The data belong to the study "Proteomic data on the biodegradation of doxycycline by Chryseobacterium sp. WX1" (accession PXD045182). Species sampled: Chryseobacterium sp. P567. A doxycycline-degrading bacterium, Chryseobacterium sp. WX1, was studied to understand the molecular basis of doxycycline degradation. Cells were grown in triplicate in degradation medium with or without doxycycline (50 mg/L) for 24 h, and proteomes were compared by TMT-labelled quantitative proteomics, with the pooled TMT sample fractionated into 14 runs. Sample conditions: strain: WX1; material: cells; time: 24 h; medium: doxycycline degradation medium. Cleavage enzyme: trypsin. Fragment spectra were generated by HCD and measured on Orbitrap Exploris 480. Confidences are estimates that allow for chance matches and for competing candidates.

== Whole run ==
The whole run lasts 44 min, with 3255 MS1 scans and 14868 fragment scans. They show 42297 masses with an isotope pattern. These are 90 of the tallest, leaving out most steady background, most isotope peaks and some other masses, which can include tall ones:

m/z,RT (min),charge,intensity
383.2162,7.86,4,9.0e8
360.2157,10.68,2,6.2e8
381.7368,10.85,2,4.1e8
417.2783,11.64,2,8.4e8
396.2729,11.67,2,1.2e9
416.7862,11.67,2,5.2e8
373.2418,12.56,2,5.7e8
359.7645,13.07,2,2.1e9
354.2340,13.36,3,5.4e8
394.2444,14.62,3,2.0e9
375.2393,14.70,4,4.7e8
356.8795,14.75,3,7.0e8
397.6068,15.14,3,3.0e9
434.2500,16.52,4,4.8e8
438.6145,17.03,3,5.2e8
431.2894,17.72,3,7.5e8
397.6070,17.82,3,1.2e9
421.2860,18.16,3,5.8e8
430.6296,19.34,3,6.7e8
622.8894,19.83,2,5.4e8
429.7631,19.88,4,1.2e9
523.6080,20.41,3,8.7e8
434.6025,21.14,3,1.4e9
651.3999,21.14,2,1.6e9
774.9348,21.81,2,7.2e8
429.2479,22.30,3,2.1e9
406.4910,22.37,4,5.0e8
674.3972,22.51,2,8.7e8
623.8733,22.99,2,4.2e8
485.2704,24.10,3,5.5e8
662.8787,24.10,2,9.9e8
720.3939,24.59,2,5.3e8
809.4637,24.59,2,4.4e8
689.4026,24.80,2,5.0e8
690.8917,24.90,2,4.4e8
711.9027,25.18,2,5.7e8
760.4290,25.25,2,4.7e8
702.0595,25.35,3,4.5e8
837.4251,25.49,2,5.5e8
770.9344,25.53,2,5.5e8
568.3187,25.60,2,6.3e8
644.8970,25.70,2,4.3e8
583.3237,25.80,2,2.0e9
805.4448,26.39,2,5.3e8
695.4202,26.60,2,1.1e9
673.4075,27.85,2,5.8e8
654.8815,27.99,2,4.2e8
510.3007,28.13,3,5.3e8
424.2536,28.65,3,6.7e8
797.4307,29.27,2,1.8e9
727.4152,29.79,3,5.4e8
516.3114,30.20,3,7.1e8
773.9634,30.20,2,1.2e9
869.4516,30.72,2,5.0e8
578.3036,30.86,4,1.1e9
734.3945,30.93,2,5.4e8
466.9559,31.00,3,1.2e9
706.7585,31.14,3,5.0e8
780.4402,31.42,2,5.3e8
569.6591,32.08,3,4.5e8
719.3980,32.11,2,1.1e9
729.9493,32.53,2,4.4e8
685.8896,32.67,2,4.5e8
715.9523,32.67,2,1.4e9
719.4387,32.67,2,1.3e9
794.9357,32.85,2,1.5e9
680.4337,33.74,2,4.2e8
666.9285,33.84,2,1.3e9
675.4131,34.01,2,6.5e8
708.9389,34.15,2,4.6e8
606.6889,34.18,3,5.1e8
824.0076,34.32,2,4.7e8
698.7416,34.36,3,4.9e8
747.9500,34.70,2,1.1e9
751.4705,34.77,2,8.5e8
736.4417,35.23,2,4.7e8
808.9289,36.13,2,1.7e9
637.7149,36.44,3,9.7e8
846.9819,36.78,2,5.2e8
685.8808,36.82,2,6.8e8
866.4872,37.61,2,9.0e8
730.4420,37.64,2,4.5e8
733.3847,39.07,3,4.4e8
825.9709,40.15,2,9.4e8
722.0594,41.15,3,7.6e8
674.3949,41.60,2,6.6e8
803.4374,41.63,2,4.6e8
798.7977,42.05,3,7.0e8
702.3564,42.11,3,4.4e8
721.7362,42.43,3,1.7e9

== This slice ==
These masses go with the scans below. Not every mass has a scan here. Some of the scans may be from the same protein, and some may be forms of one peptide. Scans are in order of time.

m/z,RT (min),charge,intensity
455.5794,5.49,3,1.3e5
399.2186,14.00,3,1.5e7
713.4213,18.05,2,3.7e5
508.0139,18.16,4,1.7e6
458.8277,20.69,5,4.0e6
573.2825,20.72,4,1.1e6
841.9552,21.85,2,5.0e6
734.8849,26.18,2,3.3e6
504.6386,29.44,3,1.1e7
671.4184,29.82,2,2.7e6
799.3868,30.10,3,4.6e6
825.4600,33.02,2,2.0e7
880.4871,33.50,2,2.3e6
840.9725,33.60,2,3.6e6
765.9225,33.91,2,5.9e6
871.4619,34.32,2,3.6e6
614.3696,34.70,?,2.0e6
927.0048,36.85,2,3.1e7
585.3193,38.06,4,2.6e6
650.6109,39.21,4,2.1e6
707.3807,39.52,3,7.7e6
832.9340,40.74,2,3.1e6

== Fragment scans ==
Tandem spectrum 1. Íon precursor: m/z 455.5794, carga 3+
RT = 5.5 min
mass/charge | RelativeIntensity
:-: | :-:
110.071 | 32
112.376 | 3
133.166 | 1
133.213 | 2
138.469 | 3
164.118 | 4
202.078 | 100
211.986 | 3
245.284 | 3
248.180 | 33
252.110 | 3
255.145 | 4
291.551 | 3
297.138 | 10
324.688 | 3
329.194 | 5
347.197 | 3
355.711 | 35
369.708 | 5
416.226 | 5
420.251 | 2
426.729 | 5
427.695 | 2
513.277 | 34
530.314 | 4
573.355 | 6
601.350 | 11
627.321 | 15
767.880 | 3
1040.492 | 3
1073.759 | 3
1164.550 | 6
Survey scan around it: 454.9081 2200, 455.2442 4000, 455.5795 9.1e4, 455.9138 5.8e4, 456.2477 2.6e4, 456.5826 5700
Proposed sequence: (tmt)-VSNAHNPSGPR - almost certain
From: PorT family protein (EU348_04925, A0A411DJL2, Chryseobacterium indologenes)
Peak annotations:
- 329.194: y3
- 416.226: y4
- 513.277: y5
- 627.321: y6
- 530.314: b3
- 601.350: b4
- 369.708: b5^2
- 426.729: b6^2
- 255.145: y2-NH3
- 573.355: a4
- 110.071: H immonium

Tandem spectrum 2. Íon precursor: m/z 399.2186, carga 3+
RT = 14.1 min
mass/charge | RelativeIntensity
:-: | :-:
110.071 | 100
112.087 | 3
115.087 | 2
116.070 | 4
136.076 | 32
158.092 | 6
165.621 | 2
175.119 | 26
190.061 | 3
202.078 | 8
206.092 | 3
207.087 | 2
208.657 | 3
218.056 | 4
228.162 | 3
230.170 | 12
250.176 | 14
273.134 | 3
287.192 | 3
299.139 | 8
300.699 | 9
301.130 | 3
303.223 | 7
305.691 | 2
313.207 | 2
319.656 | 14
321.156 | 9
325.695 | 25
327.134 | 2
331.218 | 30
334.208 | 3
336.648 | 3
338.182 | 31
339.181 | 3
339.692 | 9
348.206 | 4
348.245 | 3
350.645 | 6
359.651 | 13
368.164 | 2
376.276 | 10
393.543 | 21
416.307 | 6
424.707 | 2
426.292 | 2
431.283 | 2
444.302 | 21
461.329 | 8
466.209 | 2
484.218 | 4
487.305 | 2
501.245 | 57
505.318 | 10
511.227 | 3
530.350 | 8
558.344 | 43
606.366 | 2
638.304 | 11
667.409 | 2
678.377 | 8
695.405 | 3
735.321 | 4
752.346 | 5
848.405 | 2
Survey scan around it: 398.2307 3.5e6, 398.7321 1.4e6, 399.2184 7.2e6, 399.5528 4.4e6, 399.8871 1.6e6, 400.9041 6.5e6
Proposed sequence: (tmt)-TINHYYR - almost certain
From: Glycoside hydrolase family 97 protein (EU348_09380, A0A411DLZ4, Chryseobacterium indologenes)
Peak annotations:
- 175.119: y1
- 338.182: y2
- 501.245: y3
- 638.304: y4
- 319.656: y4^2
- 752.346: y5
- 331.218: b1
- 444.302: b2
- 558.344: b3
- 695.405: b4
- 348.206: b4^2
- 158.092: y1-NH3
- 321.156: y2-NH3
- 484.218: y3-NH3
- 735.321: y5-NH3
- 368.164: y5-NH3^2
- 848.405: y6-NH3
- 424.707: y6-NH3^2
- 426.292: b2-H2O
- 678.377: b4-NH3
- 339.692: b4-NH3^2
- 303.223: a1
- 416.307: a2
- 530.350: a3
- 667.409: a4
- 393.543: precursor-NH3^3
- 273.134: internal HY-CO
- 299.139: internal YY-CO
- 301.130: internal HY
- 327.134: internal YY
- 110.071: H immonium
- 112.087: R-NH3 immonium
- 136.076: Y immonium
- 230.170: whole tag

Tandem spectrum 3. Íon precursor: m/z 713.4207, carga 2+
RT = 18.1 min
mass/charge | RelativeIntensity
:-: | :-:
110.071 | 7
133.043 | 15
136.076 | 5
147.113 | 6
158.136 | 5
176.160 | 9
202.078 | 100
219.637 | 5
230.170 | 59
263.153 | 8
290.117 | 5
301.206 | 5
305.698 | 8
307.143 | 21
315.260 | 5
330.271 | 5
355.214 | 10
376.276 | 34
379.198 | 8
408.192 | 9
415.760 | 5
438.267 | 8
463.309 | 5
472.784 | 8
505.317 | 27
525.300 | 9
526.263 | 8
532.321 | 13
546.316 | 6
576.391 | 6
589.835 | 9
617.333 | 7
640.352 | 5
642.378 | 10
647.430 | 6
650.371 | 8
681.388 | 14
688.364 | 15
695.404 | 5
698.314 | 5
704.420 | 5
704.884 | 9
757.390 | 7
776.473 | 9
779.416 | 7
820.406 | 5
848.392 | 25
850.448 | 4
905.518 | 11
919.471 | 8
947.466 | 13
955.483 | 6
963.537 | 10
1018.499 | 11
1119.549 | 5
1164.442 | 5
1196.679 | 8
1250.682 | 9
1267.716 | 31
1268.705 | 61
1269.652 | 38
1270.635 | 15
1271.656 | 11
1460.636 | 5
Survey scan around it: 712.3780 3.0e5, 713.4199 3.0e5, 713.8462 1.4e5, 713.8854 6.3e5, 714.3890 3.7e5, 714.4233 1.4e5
Proposed sequence: K(tmt)YEEALSK(tmt) - about even; alternatively (tmt)-KYEEALSK(tmt) - less likely
From: a variant or close relative of Superoxide dismutase (CRDW_29440, A0ABM8KAA3, Chryseobacterium gambrini)
Peak annotations, assuming the first:
- 376.276: y1
- 463.309: y2
- 576.391: y3
- 647.430: y4
- 776.473: y5
- 905.518: y6
- 650.371: b3
- 779.416: b4
- 850.448: b5
- 963.537: b6
- 330.271: a1
- 704.420: precursor-H2O^2
- 136.076: Y immonium
- 230.170: whole tag

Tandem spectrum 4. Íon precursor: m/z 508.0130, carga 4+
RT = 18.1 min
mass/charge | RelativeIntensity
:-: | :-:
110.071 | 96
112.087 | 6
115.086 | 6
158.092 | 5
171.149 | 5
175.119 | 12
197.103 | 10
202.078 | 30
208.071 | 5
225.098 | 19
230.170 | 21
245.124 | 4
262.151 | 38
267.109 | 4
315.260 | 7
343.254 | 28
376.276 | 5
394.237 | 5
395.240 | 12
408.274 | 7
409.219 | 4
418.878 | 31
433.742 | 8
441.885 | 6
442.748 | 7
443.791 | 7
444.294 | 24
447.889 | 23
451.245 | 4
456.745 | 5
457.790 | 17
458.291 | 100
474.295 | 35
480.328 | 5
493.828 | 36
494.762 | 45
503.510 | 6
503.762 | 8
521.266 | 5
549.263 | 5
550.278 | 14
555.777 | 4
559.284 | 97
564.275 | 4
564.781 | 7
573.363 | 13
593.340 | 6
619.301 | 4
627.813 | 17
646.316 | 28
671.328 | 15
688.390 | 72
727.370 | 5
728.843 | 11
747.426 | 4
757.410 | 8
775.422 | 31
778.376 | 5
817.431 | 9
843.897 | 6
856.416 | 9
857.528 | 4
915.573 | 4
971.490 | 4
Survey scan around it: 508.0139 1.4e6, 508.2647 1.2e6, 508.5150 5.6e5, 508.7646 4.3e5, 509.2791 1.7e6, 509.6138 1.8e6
Proposed sequence: (tmt)-IMVN(deam)SHESVRPTGESR - almost certain
From: Glycoside hydrolase family 97 protein (EU348_09380, A0A411DLZ4, Chryseobacterium indologenes)
Peak annotations:
- 175.119: y1
- 262.151: y2
- 549.263: y5
- 646.316: y6
- 451.245: y8^2
- 494.762: y9^2
- 559.284: y10^2
- 627.813: y11^2
- 418.878: y11^3
- 671.328: y12^2
- 447.889: y12^3
- 728.843: y13^2
- 778.376: y14^2
- 843.897: y15^2
- 343.254: b1
- 474.295: b2
- 573.363: b3
- 688.390: b4
- 775.422: b5
- 456.745: b6^2
- 521.266: b7^2
- 564.781: b8^2
- 158.092: y1-NH3
- 245.124: y2-NH3
- 971.490: y9-NH3
- 550.278: y10-H2O^2
- 619.301: y11-NH3^2
- 757.410: b5-H2O
- 555.777: b8-H2O^2
- 315.260: a1
- 747.426: a5
- 503.510: precursor-H2O^4
- 503.762: precursor-NH3^4
- 197.103: internal SH-CO
- 225.098: internal SH
- 267.109: internal HE
- 110.071: H immonium
- 112.087: R-NH3 immonium
- 230.170: whole tag

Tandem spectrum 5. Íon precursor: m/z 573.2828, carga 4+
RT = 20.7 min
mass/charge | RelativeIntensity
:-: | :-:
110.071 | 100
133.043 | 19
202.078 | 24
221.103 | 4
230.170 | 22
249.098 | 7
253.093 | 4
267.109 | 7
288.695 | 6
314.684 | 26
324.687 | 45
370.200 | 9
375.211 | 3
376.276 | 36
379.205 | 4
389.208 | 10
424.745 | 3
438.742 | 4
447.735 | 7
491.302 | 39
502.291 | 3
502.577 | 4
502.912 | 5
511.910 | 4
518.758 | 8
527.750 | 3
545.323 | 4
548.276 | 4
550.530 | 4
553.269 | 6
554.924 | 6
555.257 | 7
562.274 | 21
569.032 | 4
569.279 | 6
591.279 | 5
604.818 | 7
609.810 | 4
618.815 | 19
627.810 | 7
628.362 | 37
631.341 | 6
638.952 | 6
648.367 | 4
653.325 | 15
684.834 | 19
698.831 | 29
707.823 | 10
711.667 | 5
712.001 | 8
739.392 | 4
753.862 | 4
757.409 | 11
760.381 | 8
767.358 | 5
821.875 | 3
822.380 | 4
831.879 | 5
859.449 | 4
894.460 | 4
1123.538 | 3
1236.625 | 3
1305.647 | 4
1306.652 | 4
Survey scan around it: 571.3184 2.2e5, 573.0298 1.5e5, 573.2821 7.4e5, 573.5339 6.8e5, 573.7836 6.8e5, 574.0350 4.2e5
Proposed sequence: (tmt)-RFDEVC(cam)SLC(cam)HEHDK(tmt) - almost certain
From: Proline dehydrogenase (EU348_02660, A0A411DIB4, Chryseobacterium indologenes)
Peak annotations:
- 376.276: y1
- 491.302: y2
- 628.362: y3
- 314.684: y3^2
- 757.409: y4
- 379.205: y4^2
- 894.460: y5
- 447.735: y5^2
- 527.750: y6^2
- 627.810: y8^2
- 707.823: y9^2
- 821.875: y11^2
- 648.367: b3
- 324.687: b3^2
- 389.208: b4^2
- 438.742: b5^2
- 518.758: b6^2
- 1123.538: b7
- 562.274: b7^2
- 1236.625: b8
- 618.815: b8^2
- 698.831: b9^2
- 767.358: b10^2
- 511.910: b10^3
- 831.879: b11^2
- 554.924: b11^3
- 638.952: b13^3
- 739.392: y4-H2O
- 370.200: y4-H2O^2
- 631.341: b3-NH3
- 760.381: b4-NH3
- 859.449: b5-NH3
- 553.269: b7-H2O^2
- 609.810: b8-H2O^2
- 569.032: precursor-NH3^4
- 249.098: internal HE-H2O
- 253.093: internal HD
- 267.109: internal HE
- 110.071: H immonium
- 133.043: C(cam) immonium
- 230.170: whole tag
- 555.257: b11^3 isotope
- 569.279: precursor-NH3^4 isotope
- 822.380: y11^2 isotope

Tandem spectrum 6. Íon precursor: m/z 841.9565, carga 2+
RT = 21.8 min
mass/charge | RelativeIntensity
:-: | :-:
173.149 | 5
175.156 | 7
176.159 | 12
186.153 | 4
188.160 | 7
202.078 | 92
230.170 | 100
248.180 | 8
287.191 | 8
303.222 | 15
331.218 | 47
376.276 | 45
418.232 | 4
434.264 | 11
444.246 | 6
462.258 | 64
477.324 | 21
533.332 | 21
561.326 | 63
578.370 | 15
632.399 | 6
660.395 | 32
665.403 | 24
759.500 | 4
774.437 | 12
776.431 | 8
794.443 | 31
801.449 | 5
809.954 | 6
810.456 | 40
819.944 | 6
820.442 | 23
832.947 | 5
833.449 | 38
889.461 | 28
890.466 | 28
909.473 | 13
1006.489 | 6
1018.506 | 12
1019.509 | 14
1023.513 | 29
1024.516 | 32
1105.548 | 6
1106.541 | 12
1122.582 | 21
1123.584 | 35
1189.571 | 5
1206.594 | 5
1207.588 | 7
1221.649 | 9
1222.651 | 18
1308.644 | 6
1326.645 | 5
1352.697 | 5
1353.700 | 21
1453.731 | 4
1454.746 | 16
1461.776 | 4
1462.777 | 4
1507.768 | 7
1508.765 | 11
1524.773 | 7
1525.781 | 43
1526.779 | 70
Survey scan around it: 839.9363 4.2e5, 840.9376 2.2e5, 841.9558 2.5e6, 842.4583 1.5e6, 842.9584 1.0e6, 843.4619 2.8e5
Proposed sequence: (tmt)-TMVVNDESTTK(tmt) - almost certain
From: Exopolysaccharide biosynthesis polyprenyl glycosylphosphotransferase (EU348_13395, A0A411DP43, Chryseobacterium indologenes)
Peak annotations:
- 376.276: y1
- 477.324: y2
- 578.370: y3
- 665.403: y4
- 794.443: y5
- 909.473: y6
- 1023.513: y7
- 1122.582: y8
- 1221.649: y9
- 1352.697: y10
- 331.218: b1
- 462.258: b2
- 561.326: b3
- 660.395: b4
- 774.437: b5
- 889.461: b6
- 1018.506: b7
- 1105.548: b8
- 1206.594: b9
- 776.431: y5-H2O
- 1006.489: y7-NH3
- 444.246: b2-H2O
- 303.222: a1
- 434.264: a2
- 533.332: a3
- 632.399: a4
- 832.947: precursor-H2O^2
- 833.449: precursor-NH3^2
- 230.170: whole tag
- 890.466: b6 isotope
- 1019.509: b7 isotope
- 1024.516: y7 isotope

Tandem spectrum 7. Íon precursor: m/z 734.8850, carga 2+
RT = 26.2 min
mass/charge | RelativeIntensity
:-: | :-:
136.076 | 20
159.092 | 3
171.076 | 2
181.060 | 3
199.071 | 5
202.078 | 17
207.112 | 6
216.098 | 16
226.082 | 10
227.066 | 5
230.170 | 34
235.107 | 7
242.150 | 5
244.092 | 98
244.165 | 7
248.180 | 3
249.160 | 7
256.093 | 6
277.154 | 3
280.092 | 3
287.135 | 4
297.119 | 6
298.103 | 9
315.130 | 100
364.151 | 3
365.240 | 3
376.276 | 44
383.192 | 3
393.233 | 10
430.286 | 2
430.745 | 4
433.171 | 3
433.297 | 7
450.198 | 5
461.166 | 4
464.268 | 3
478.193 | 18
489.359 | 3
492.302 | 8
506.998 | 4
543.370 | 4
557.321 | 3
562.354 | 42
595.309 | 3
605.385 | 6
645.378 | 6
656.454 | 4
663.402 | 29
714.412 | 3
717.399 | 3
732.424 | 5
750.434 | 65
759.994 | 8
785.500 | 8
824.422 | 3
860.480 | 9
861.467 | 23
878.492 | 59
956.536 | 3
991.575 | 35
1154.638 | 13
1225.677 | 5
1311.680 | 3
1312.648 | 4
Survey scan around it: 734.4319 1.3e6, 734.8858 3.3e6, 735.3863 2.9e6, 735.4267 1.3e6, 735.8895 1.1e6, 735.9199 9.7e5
Proposed sequence: NEAYIQSTWK(tmt) - almost certain
From: Patatin (EU348_19140, A0A411DS57, Chryseobacterium indologenes)
Peak annotations:
- 376.276: y1
- 562.354: y2
- 663.402: y3
- 750.434: y4
- 878.492: y5
- 991.575: y6
- 1154.638: y7
- 1225.677: y8
- 244.092: b2
- 315.130: b3
- 478.193: b4
- 732.424: y4-H2O
- 860.480: y5-H2O
- 861.467: y5-NH3
- 430.745: y5-H2O^2
- 226.082: b2-H2O
- 227.066: b2-NH3
- 297.119: b3-H2O
- 298.103: b3-NH3
- 461.166: b4-NH3
- 216.098: a2
- 287.135: a3
- 450.198: a4
- 207.112: internal AY-CO
- 235.107: internal AY
- 242.150: internal IQ
- 249.160: internal YI-CO
- 277.154: internal YI
- 364.151: internal EAY
- 136.076: Y immonium
- 159.092: W immonium
- 230.170: whole tag

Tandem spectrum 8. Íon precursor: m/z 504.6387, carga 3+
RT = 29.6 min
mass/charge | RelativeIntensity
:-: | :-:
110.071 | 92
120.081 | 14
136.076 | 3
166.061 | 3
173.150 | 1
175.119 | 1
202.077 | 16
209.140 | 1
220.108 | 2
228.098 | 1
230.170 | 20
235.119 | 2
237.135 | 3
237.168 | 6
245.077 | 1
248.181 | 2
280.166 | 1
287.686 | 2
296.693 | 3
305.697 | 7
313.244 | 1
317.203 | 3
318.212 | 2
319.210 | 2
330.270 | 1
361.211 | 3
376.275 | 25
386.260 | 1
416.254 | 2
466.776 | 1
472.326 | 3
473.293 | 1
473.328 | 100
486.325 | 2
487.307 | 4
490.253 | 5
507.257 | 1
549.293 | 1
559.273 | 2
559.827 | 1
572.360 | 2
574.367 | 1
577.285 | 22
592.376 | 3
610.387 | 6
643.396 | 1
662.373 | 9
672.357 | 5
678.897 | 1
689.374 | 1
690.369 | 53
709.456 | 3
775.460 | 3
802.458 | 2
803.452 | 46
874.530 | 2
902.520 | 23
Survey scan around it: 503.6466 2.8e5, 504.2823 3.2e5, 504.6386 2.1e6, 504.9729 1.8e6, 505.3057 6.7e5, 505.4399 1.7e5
Proposed sequence: (tmt)-MESIIVHPK(tmt) - almost certain
From: 30S ribosomal protein S16 (EG352_13475, A0AAD1DVD6, Chryseobacterium indologenes)
Peak annotations:
- 376.275: y1
- 473.328: y2
- 237.168: y2^2
- 610.387: y3
- 305.697: y3^2
- 709.456: y4
- 361.211: b1
- 490.253: b2
- 577.285: b3
- 690.369: b4
- 803.452: b5
- 902.520: b6
- 592.376: y3-H2O
- 559.273: b3-H2O
- 672.357: b4-H2O
- 549.293: a3
- 662.373: a4
- 775.460: a5
- 874.530: a6
- 209.140: internal VH-CO
- 235.119: internal HP
- 237.135: internal VH
- 110.071: H immonium
- 230.170: whole tag

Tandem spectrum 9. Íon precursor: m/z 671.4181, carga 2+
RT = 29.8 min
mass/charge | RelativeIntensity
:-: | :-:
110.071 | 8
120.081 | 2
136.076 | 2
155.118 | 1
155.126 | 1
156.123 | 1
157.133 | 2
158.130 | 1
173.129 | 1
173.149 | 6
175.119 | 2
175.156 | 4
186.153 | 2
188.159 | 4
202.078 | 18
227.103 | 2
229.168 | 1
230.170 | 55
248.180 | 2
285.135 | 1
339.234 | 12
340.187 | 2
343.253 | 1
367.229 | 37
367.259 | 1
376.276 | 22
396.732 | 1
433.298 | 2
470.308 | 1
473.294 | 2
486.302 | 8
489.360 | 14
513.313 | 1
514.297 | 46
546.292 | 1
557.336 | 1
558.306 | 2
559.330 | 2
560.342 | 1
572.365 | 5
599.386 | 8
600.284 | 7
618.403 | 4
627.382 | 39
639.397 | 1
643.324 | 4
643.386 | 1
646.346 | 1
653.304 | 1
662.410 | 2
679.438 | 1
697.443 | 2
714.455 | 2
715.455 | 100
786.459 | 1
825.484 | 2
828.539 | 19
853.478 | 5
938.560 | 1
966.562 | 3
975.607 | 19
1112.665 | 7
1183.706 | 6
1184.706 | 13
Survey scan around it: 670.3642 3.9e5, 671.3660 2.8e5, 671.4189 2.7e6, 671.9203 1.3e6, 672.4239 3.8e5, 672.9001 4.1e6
Proposed sequence: (tmt)-HFIPEIK(tmt) - almost certain
From: Phthiocerol/phthiodiolone dimycocerosyl transferase (EU348_06910, A0A411DKP1, Chryseobacterium indologenes)
Peak annotations:
- 376.276: y1
- 489.360: y2
- 618.403: y3
- 715.455: y4
- 828.539: y5
- 975.607: y6
- 367.229: b1
- 514.297: b2
- 627.382: b3
- 853.478: b5
- 966.562: b6
- 697.443: y4-H2O
- 339.234: a1
- 486.302: a2
- 599.386: a3
- 825.484: a5
- 938.560: a6
- 662.410: precursor-H2O^2
- 227.103: internal PE
- 340.187: internal IPE
- 110.071: H immonium
- 120.081: F immonium
- 230.170: whole tag

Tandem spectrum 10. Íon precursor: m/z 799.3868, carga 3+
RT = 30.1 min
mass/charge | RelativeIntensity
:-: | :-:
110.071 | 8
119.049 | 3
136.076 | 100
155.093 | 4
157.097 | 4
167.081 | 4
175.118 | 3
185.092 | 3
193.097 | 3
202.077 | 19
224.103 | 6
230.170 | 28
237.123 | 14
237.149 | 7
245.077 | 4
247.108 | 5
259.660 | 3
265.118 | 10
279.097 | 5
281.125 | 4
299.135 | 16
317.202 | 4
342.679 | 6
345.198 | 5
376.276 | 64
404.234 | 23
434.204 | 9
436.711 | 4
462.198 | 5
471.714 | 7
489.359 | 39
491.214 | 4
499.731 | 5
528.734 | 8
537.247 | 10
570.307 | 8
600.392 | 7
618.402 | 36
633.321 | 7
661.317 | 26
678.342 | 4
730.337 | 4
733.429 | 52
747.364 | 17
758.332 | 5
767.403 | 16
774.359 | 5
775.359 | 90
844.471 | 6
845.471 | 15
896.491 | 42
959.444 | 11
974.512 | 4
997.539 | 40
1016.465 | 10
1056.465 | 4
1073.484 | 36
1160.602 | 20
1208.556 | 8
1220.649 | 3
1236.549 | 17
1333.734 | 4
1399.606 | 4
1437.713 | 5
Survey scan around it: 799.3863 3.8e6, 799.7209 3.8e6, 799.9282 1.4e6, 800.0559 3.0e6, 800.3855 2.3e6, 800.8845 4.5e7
Proposed sequence: (tmt)-SSPC(cam)NPSGGYYTYDELK(tmt) - almost certain
From: Aminotransferase (EU348_21320, A0A411DT94, Chryseobacterium indologenes)
Peak annotations:
- 376.276: y1
- 489.359: y2
- 618.402: y3
- 733.429: y4
- 896.491: y5
- 997.539: y6
- 1160.602: y7
- 1437.713: y10
- 317.202: b1
- 404.234: b2
- 661.317: b4
- 775.359: b5
- 959.444: b7
- 1016.465: b8
- 1073.484: b9
- 1236.549: b10
- 1399.606: b11
- 600.392: y3-H2O
- 758.332: b5-NH3
- 1056.465: b9-NH3
- 633.321: a4
- 747.364: a5
- 1208.556: a10
- 157.097: internal SP-CO
- 167.081: internal SP-H2O
- 185.092: internal SP
- 237.123: internal YT-CO
- 245.077: internal DE
- 247.108: internal YT-H2O
- 265.118: internal YT
- 279.097: internal YD
- 281.125: internal NPS-H2O
- 299.135: internal NPS
- 462.198: internal PSGGY
- 136.076: Y immonium
- 230.170: whole tag

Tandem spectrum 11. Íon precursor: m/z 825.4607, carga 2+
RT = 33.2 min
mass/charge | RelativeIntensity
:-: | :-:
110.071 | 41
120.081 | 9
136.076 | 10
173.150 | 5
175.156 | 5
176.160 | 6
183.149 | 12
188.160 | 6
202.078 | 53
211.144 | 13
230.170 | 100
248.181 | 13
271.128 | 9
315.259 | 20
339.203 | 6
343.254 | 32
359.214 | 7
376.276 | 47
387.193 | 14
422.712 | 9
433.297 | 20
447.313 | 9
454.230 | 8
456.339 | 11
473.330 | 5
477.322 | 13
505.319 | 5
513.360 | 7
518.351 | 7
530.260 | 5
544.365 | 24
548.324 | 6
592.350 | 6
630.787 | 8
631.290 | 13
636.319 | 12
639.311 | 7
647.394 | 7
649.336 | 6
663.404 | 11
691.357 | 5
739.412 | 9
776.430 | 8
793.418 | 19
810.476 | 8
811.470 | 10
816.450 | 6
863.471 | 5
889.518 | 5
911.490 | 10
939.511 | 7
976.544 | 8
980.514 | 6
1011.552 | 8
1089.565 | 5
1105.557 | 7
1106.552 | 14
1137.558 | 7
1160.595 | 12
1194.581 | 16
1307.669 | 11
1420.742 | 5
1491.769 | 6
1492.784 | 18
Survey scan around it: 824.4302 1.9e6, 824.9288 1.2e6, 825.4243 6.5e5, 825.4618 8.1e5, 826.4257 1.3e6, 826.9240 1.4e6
Proposed sequence: (tmt)-LIGPEGDFSEK(tmt) - almost certain
From: Ribosomal RNA small subunit methyltransferase E (CRDW_35210, A0ABM8KBU8, Chryseobacterium gambrini)
Peak annotations:
- 376.276: y1
- 505.319: y2
- 592.350: y3
- 739.412: y4
- 1137.558: y8
- 1194.581: y9
- 1307.669: y10
- 343.254: b1
- 456.339: b2
- 513.360: b3
- 315.259: a1
- 816.450: precursor-H2O^2
- 120.081: F immonium
- 230.170: whole tag

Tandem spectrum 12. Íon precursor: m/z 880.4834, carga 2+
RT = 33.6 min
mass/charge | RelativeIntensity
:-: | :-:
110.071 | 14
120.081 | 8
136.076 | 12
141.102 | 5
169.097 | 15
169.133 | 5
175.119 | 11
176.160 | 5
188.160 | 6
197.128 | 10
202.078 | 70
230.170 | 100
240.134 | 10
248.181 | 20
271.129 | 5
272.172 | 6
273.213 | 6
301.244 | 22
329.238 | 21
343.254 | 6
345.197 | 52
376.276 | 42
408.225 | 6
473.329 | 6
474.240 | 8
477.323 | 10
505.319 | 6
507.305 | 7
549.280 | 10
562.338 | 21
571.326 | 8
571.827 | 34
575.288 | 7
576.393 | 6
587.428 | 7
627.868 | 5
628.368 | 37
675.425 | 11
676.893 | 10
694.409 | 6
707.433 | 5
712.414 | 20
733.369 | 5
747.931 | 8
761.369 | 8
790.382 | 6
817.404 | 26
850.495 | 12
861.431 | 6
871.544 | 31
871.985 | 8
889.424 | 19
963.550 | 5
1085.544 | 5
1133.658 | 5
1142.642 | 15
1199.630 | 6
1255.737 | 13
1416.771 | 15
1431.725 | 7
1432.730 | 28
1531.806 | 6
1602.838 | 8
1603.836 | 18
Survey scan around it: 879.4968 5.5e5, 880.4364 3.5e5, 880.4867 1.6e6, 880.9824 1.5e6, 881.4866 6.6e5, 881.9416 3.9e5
Proposed sequence: (tmt)-N(deam)ETWQPVLGEK(tmt) - almost certain
From: Glycoside hydrolase family 97 protein (EU348_09380, A0A411DLZ4, Chryseobacterium indologenes)
Peak annotations:
- 376.276: y1
- 505.319: y2
- 562.338: y3
- 675.425: y4
- 871.544: y6
- 345.197: b1
- 474.240: b2
- 575.288: b3
- 761.369: b4
- 889.424: b5
- 1085.544: b7
- 733.369: a4
- 861.431: a5
- 230.170: whole tag

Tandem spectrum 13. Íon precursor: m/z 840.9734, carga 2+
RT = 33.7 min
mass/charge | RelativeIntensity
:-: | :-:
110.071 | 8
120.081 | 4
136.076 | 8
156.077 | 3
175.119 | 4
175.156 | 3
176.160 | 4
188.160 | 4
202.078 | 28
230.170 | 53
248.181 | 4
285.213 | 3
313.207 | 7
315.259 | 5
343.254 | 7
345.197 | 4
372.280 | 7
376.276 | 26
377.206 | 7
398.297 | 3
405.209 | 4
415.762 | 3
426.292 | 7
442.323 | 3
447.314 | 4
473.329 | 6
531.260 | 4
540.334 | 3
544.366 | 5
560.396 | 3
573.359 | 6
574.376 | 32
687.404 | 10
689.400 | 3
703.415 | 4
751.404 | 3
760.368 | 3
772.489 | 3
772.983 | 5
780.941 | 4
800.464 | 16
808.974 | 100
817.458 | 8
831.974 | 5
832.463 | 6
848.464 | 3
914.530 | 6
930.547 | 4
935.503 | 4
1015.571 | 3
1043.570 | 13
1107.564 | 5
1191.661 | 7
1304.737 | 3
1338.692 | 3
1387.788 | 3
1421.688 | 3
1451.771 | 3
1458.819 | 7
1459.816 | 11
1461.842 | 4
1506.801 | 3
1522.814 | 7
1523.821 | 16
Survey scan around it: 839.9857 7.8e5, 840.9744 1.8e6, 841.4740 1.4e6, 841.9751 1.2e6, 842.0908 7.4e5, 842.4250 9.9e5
Proposed sequence: (tmt)-M(ox)IFNLNEPTK(tmt) - about even; alternatively (tmt)-M(ox)LFNLNEPTK(tmt) - less likely
From: Glycoside hydrolase family 97 protein (EU348_09380, A0A411DLZ4, Chryseobacterium indologenes)
Peak annotations, assuming the first:
- 376.276: y1
- 574.376: y3
- 703.415: y4
- 817.458: y5
- 930.547: y6
- 1191.661: y8
- 1304.737: y9
- 377.206: b1
- 751.404: b4
- 1107.564: b7
- 426.292: b2-CH4SO
- 573.359: b3-CH4SO
- 687.404: b4-CH4SO
- 914.530: b6-CH4SO
- 1043.570: b7-CH4SO
- 808.974: precursor-CH4SO^2
- 831.974: precursor-H2O^2
- 832.463: precursor-NH3^2
- 120.081: F immonium
- 230.170: whole tag

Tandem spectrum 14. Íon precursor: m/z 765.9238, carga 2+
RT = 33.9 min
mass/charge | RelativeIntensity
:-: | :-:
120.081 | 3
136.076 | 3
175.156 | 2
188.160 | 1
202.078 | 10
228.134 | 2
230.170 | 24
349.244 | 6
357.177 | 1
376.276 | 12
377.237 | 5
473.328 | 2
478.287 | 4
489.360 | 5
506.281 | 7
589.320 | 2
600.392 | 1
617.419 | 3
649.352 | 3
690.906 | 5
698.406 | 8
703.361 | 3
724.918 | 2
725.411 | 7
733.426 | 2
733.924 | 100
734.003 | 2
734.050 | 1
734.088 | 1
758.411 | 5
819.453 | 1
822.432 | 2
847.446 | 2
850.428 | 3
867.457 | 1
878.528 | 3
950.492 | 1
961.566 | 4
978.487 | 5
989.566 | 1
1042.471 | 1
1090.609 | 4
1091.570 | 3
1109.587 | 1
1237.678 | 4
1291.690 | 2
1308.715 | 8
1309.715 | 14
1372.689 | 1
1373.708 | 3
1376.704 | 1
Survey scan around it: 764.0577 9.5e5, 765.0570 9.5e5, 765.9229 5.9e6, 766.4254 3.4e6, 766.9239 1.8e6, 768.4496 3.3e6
Proposed sequence: (tmt)-FEM(ox)NFQLK(tmt) - almost certain
From: Glycoside hydrolase family 97 protein (EU348_09380, A0A411DLZ4, Chryseobacterium indologenes)
Peak annotations:
- 376.276: y1
- 489.360: y2
- 617.419: y3
- 878.528: y5
- 377.237: b1
- 506.281: b2
- 600.392: y3-NH3
- 961.566: y6-CH4SO
- 1090.609: y7-CH4SO
- 589.320: b3-CH4SO
- 703.361: b4-CH4SO
- 850.428: b5-CH4SO
- 978.487: b6-CH4SO
- 1091.570: b7-CH4SO
- 349.244: a1
- 478.287: a2
- 733.924: precursor-CH4SO^2
- 120.081: F immonium
- 230.170: whole tag

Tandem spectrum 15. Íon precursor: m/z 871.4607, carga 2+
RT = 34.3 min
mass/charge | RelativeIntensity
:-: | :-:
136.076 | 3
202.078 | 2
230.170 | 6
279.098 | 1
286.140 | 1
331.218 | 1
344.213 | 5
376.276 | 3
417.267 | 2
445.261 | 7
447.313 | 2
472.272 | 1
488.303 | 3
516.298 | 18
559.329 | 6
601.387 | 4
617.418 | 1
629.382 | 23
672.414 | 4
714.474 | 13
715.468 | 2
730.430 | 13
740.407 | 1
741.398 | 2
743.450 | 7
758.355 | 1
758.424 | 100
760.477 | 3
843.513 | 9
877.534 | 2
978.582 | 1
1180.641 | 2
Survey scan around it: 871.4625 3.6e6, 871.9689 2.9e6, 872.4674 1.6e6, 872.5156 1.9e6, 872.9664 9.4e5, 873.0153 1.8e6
Proposed sequence: YDLGLSDTYPGLAK(tmt) - highly likely
From: PorT family protein (EU348_04925, A0A411DJL2, Chryseobacterium indologenes)
Peak annotations:
- 376.276: y1
- 447.313: y2
- 617.418: y4
- 714.474: y5
- 877.534: y6
- 978.582: y7
- 1180.641: y9
- 279.098: b2
- 136.076: Y immonium
- 230.170: whole tag

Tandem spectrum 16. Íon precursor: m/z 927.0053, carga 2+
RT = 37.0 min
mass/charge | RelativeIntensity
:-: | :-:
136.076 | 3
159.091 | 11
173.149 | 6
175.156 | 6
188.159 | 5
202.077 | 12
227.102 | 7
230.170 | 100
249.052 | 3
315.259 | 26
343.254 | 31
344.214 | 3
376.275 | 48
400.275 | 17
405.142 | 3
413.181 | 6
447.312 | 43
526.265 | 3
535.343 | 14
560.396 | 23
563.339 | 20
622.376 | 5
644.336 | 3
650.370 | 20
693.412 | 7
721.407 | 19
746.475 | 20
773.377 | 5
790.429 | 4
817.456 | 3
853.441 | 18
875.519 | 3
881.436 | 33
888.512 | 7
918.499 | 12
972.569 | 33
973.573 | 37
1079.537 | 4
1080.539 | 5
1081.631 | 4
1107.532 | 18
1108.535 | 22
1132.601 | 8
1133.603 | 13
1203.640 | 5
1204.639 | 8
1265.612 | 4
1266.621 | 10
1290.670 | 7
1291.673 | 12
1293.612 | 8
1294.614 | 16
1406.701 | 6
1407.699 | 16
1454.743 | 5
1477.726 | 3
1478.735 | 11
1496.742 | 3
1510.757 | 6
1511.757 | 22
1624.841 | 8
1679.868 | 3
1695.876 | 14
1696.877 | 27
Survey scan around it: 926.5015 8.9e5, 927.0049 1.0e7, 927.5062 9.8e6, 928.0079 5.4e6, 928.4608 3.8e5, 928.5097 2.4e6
Proposed sequence: (tmt)-IGYSAC(cam)PEWLAK(tmt) - almost certain
From: Aminotransferase (EU348_21320, A0A411DT94, Chryseobacterium indologenes)
Peak annotations:
- 376.275: y1
- 447.312: y2
- 560.396: y3
- 746.475: y4
- 875.519: y5
- 972.569: y6
- 1132.601: y7
- 1203.640: y8
- 1290.670: y9
- 1510.757: y11
- 343.254: b1
- 400.275: b2
- 563.339: b3
- 650.370: b4
- 721.407: b5
- 881.436: b6
- 1107.532: b8
- 1293.612: b9
- 1406.701: b10
- 1477.726: b11
- 315.259: a1
- 535.343: a3
- 622.376: a4
- 693.412: a5
- 853.441: a6
- 1079.537: a8
- 1265.612: a9
- 918.499: precursor-NH3^2
- 227.102: internal PE
- 413.181: internal PEW
- 526.265: internal PEWL
- 136.076: Y immonium
- 159.091: W immonium
- 230.170: whole tag
- 973.573: y6 isotope
- 1108.535: b8 isotope

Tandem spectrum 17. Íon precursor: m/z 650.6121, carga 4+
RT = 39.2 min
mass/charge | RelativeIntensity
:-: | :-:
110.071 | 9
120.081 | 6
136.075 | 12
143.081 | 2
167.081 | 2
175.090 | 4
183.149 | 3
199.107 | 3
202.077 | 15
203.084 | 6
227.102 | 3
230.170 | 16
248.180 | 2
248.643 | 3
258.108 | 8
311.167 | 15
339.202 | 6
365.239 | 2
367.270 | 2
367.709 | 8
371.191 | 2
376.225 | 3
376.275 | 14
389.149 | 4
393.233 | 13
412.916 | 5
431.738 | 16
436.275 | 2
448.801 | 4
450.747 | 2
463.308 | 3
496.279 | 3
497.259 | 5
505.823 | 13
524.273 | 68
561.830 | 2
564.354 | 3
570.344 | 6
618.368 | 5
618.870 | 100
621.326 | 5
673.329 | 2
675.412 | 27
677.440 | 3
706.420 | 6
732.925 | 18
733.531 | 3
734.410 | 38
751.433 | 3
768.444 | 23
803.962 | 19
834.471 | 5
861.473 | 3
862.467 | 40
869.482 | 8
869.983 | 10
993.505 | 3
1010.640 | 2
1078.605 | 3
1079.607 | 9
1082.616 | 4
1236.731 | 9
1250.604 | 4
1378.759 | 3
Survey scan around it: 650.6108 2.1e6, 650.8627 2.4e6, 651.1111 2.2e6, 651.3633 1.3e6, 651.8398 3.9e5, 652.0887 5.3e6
Proposed sequence: (tmt)-YMPLQMAADLPENYK(tmt)K(tmt) - almost certain
From: Glycoside hydrolase family 97 protein (EU348_09380, A0A411DLZ4, Chryseobacterium indologenes)
Peak annotations:
- 376.275: y1
- 733.531: y2
- 367.270: y2^2
- 448.801: y3^2
- 1010.640: y4
- 505.823: y4^2
- 570.344: y5^2
- 1236.731: y6
- 618.870: y6^2
- 412.916: y6^3
- 675.412: y7^2
- 732.925: y8^2
- 768.444: y9^2
- 803.962: y10^2
- 869.482: y11^2
- 393.233: b1
- 524.273: b2
- 621.326: b3
- 734.410: b4
- 862.467: b5
- 993.505: b6
- 1250.604: b9
- 561.830: y5-NH3^2
- 365.239: a1
- 496.279: a2
- 834.471: a5
- 143.081: internal AA
- 175.090: internal MA-CO
- 199.107: internal PE-CO
- 203.084: internal MA
- 227.102: internal PE
- 258.108: internal AAD
- 339.202: internal PLQ
- 371.191: internal AADL
- 389.149: internal MAAD
- 136.075: Y immonium
- 230.170: whole tag
- 869.983: y11^2 isotope

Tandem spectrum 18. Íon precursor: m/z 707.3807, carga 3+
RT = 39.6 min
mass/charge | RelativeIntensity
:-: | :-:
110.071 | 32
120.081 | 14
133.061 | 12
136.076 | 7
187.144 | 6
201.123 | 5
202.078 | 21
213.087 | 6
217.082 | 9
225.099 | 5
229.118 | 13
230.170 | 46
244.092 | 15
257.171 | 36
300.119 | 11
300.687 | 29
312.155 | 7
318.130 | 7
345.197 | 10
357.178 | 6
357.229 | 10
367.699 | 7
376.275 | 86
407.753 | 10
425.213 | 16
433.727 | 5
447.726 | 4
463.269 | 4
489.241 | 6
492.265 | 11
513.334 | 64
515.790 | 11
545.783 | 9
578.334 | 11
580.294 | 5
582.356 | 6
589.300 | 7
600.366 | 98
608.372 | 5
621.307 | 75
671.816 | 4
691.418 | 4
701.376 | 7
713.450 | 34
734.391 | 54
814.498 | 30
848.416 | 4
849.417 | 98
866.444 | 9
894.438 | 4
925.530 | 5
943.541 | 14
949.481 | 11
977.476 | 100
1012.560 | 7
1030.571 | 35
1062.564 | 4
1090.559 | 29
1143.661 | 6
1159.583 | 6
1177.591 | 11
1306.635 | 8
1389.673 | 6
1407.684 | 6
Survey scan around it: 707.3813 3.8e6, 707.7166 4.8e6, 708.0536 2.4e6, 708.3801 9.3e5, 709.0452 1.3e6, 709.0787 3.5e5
Proposed sequence: (tmt)-DFELDQLSETLSHK(tmt) - almost certain
From: Alanine racemase (EU348_19135, A0A411DS48, Chryseobacterium indologenes)
Peak annotations:
- 376.275: y1
- 513.334: y2
- 257.171: y2^2
- 600.366: y3
- 300.687: y3^2
- 713.450: y4
- 357.229: y4^2
- 814.498: y5
- 407.753: y5^2
- 943.541: y6
- 1030.571: y7
- 515.790: y7^2
- 1143.661: y8
- 345.197: b1
- 492.265: b2
- 621.307: b3
- 734.391: b4
- 849.417: b5
- 977.476: b6
- 1090.559: b7
- 1177.591: b8
- 1306.635: b9
- 1407.684: b10
- 582.356: y3-H2O
- 925.530: y6-H2O
- 463.269: y6-H2O^2
- 1012.560: y7-H2O
- 1159.583: b8-H2O
- 1389.673: b10-H2O
- 949.481: a6
- 1062.564: a7
- 701.376: precursor-H2O^3
- 201.123: internal LS
- 217.082: internal SE
- 225.099: internal SH
- 229.118: internal LD
- 244.092: internal DQ
- 300.119: internal SET-H2O
- 318.130: internal SET
- 357.178: internal LDQ
- 110.071: H immonium
- 120.081: F immonium
- 230.170: whole tag

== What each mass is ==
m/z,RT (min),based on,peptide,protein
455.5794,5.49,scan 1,(tmt)-VSNAHNPSGPR,PorT family protein (A0A411DJL2)
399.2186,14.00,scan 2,(tmt)-TINHYYR,Glycoside hydrolase family 97 protein (A0A411DLZ4)
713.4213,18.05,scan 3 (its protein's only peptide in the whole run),K(tmt)YEEALSK(tmt) (site uncertain),a variant or close relative of Superoxide dismutase (A0ABM8KAA3) (rests on one peptide)
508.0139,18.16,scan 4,(tmt)-IMVN(deam)SHESVRPTGESR,Glycoside hydrolase family 97 protein (A0A411DLZ4)
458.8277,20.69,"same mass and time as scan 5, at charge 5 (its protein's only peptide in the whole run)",(tmt)-RFDEVC(cam)SLC(cam)HEHDK(tmt),Proline dehydrogenase (A0A411DIB4) (rests on one peptide)
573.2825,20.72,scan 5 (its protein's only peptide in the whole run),(tmt)-RFDEVC(cam)SLC(cam)HEHDK(tmt),Proline dehydrogenase (A0A411DIB4) (rests on one peptide)
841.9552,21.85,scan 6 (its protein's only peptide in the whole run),(tmt)-TMVVNDESTTK(tmt),Exopolysaccharide biosynthesis polyprenyl glycosylphosphotransferase (A0A411DP43) (rests on one peptide)
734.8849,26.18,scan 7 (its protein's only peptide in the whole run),NEAYIQSTWK(tmt),Patatin (A0A411DS57) (rests on one peptide)
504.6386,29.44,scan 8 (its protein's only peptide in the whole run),(tmt)-MESIIVHPK(tmt),30S ribosomal protein S16 (A0AAD1DVD6) (rests on one peptide)
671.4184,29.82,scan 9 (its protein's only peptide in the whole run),(tmt)-HFIPEIK(tmt),Phthiocerol/phthiodiolone dimycocerosyl transferase (A0A411DKP1) (rests on one peptide)
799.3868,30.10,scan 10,(tmt)-SSPC(cam)NPSGGYYTYDELK(tmt),Aminotransferase (A0A411DT94)
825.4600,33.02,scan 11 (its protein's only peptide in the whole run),(tmt)-LIGPEGDFSEK(tmt),Ribosomal RNA small subunit methyltransferase E (A0ABM8KBU8) (rests on one peptide)
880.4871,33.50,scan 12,(tmt)-N(deam)ETWQPVLGEK(tmt),Glycoside hydrolase family 97 protein (A0A411DLZ4)
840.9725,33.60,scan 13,(tmt)-M(ox)IFNLNEPTK(tmt) (I or L uncertain),Glycoside hydrolase family 97 protein (A0A411DLZ4)
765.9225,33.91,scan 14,(tmt)-FEM(ox)NFQLK(tmt),Glycoside hydrolase family 97 protein (A0A411DLZ4)
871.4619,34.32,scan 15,YDLGLSDTYPGLAK(tmt),PorT family protein (A0A411DJL2)
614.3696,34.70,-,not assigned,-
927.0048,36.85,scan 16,(tmt)-IGYSAC(cam)PEWLAK(tmt),Aminotransferase (A0A411DT94)
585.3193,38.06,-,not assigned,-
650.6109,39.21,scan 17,(tmt)-YMPLQMAADLPENYK(tmt)K(tmt),Glycoside hydrolase family 97 protein (A0A411DLZ4)
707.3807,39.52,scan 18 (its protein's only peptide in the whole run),(tmt)-DFELDQLSETLSHK(tmt),Alanine racemase (A0A411DS48) (rests on one peptide)
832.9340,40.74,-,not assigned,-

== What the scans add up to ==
- Scans 1 and 15: 2 peptides of PorT family protein (EU348_04925, A0A411DJL2, Chryseobacterium indologenes). These scans cover residues 38-48 and 187-200 of its 223 residues.
- Scans 2, 4, 12, 13, 14 and 17: 6 peptides of Glycoside hydrolase family 97 protein (EU348_09380, A0A411DLZ4, Chryseobacterium indologenes). These scans cover residues 30-37, 99-109, 298-307, 477-483, 493-508 and 585-600 of its 718 residues.
- Scans 10 and 16: 2 peptides of Aminotransferase (EU348_21320, A0A411DT94, Chryseobacterium indologenes). These scans cover residues 171-187 and 246-257 of its 397 residues.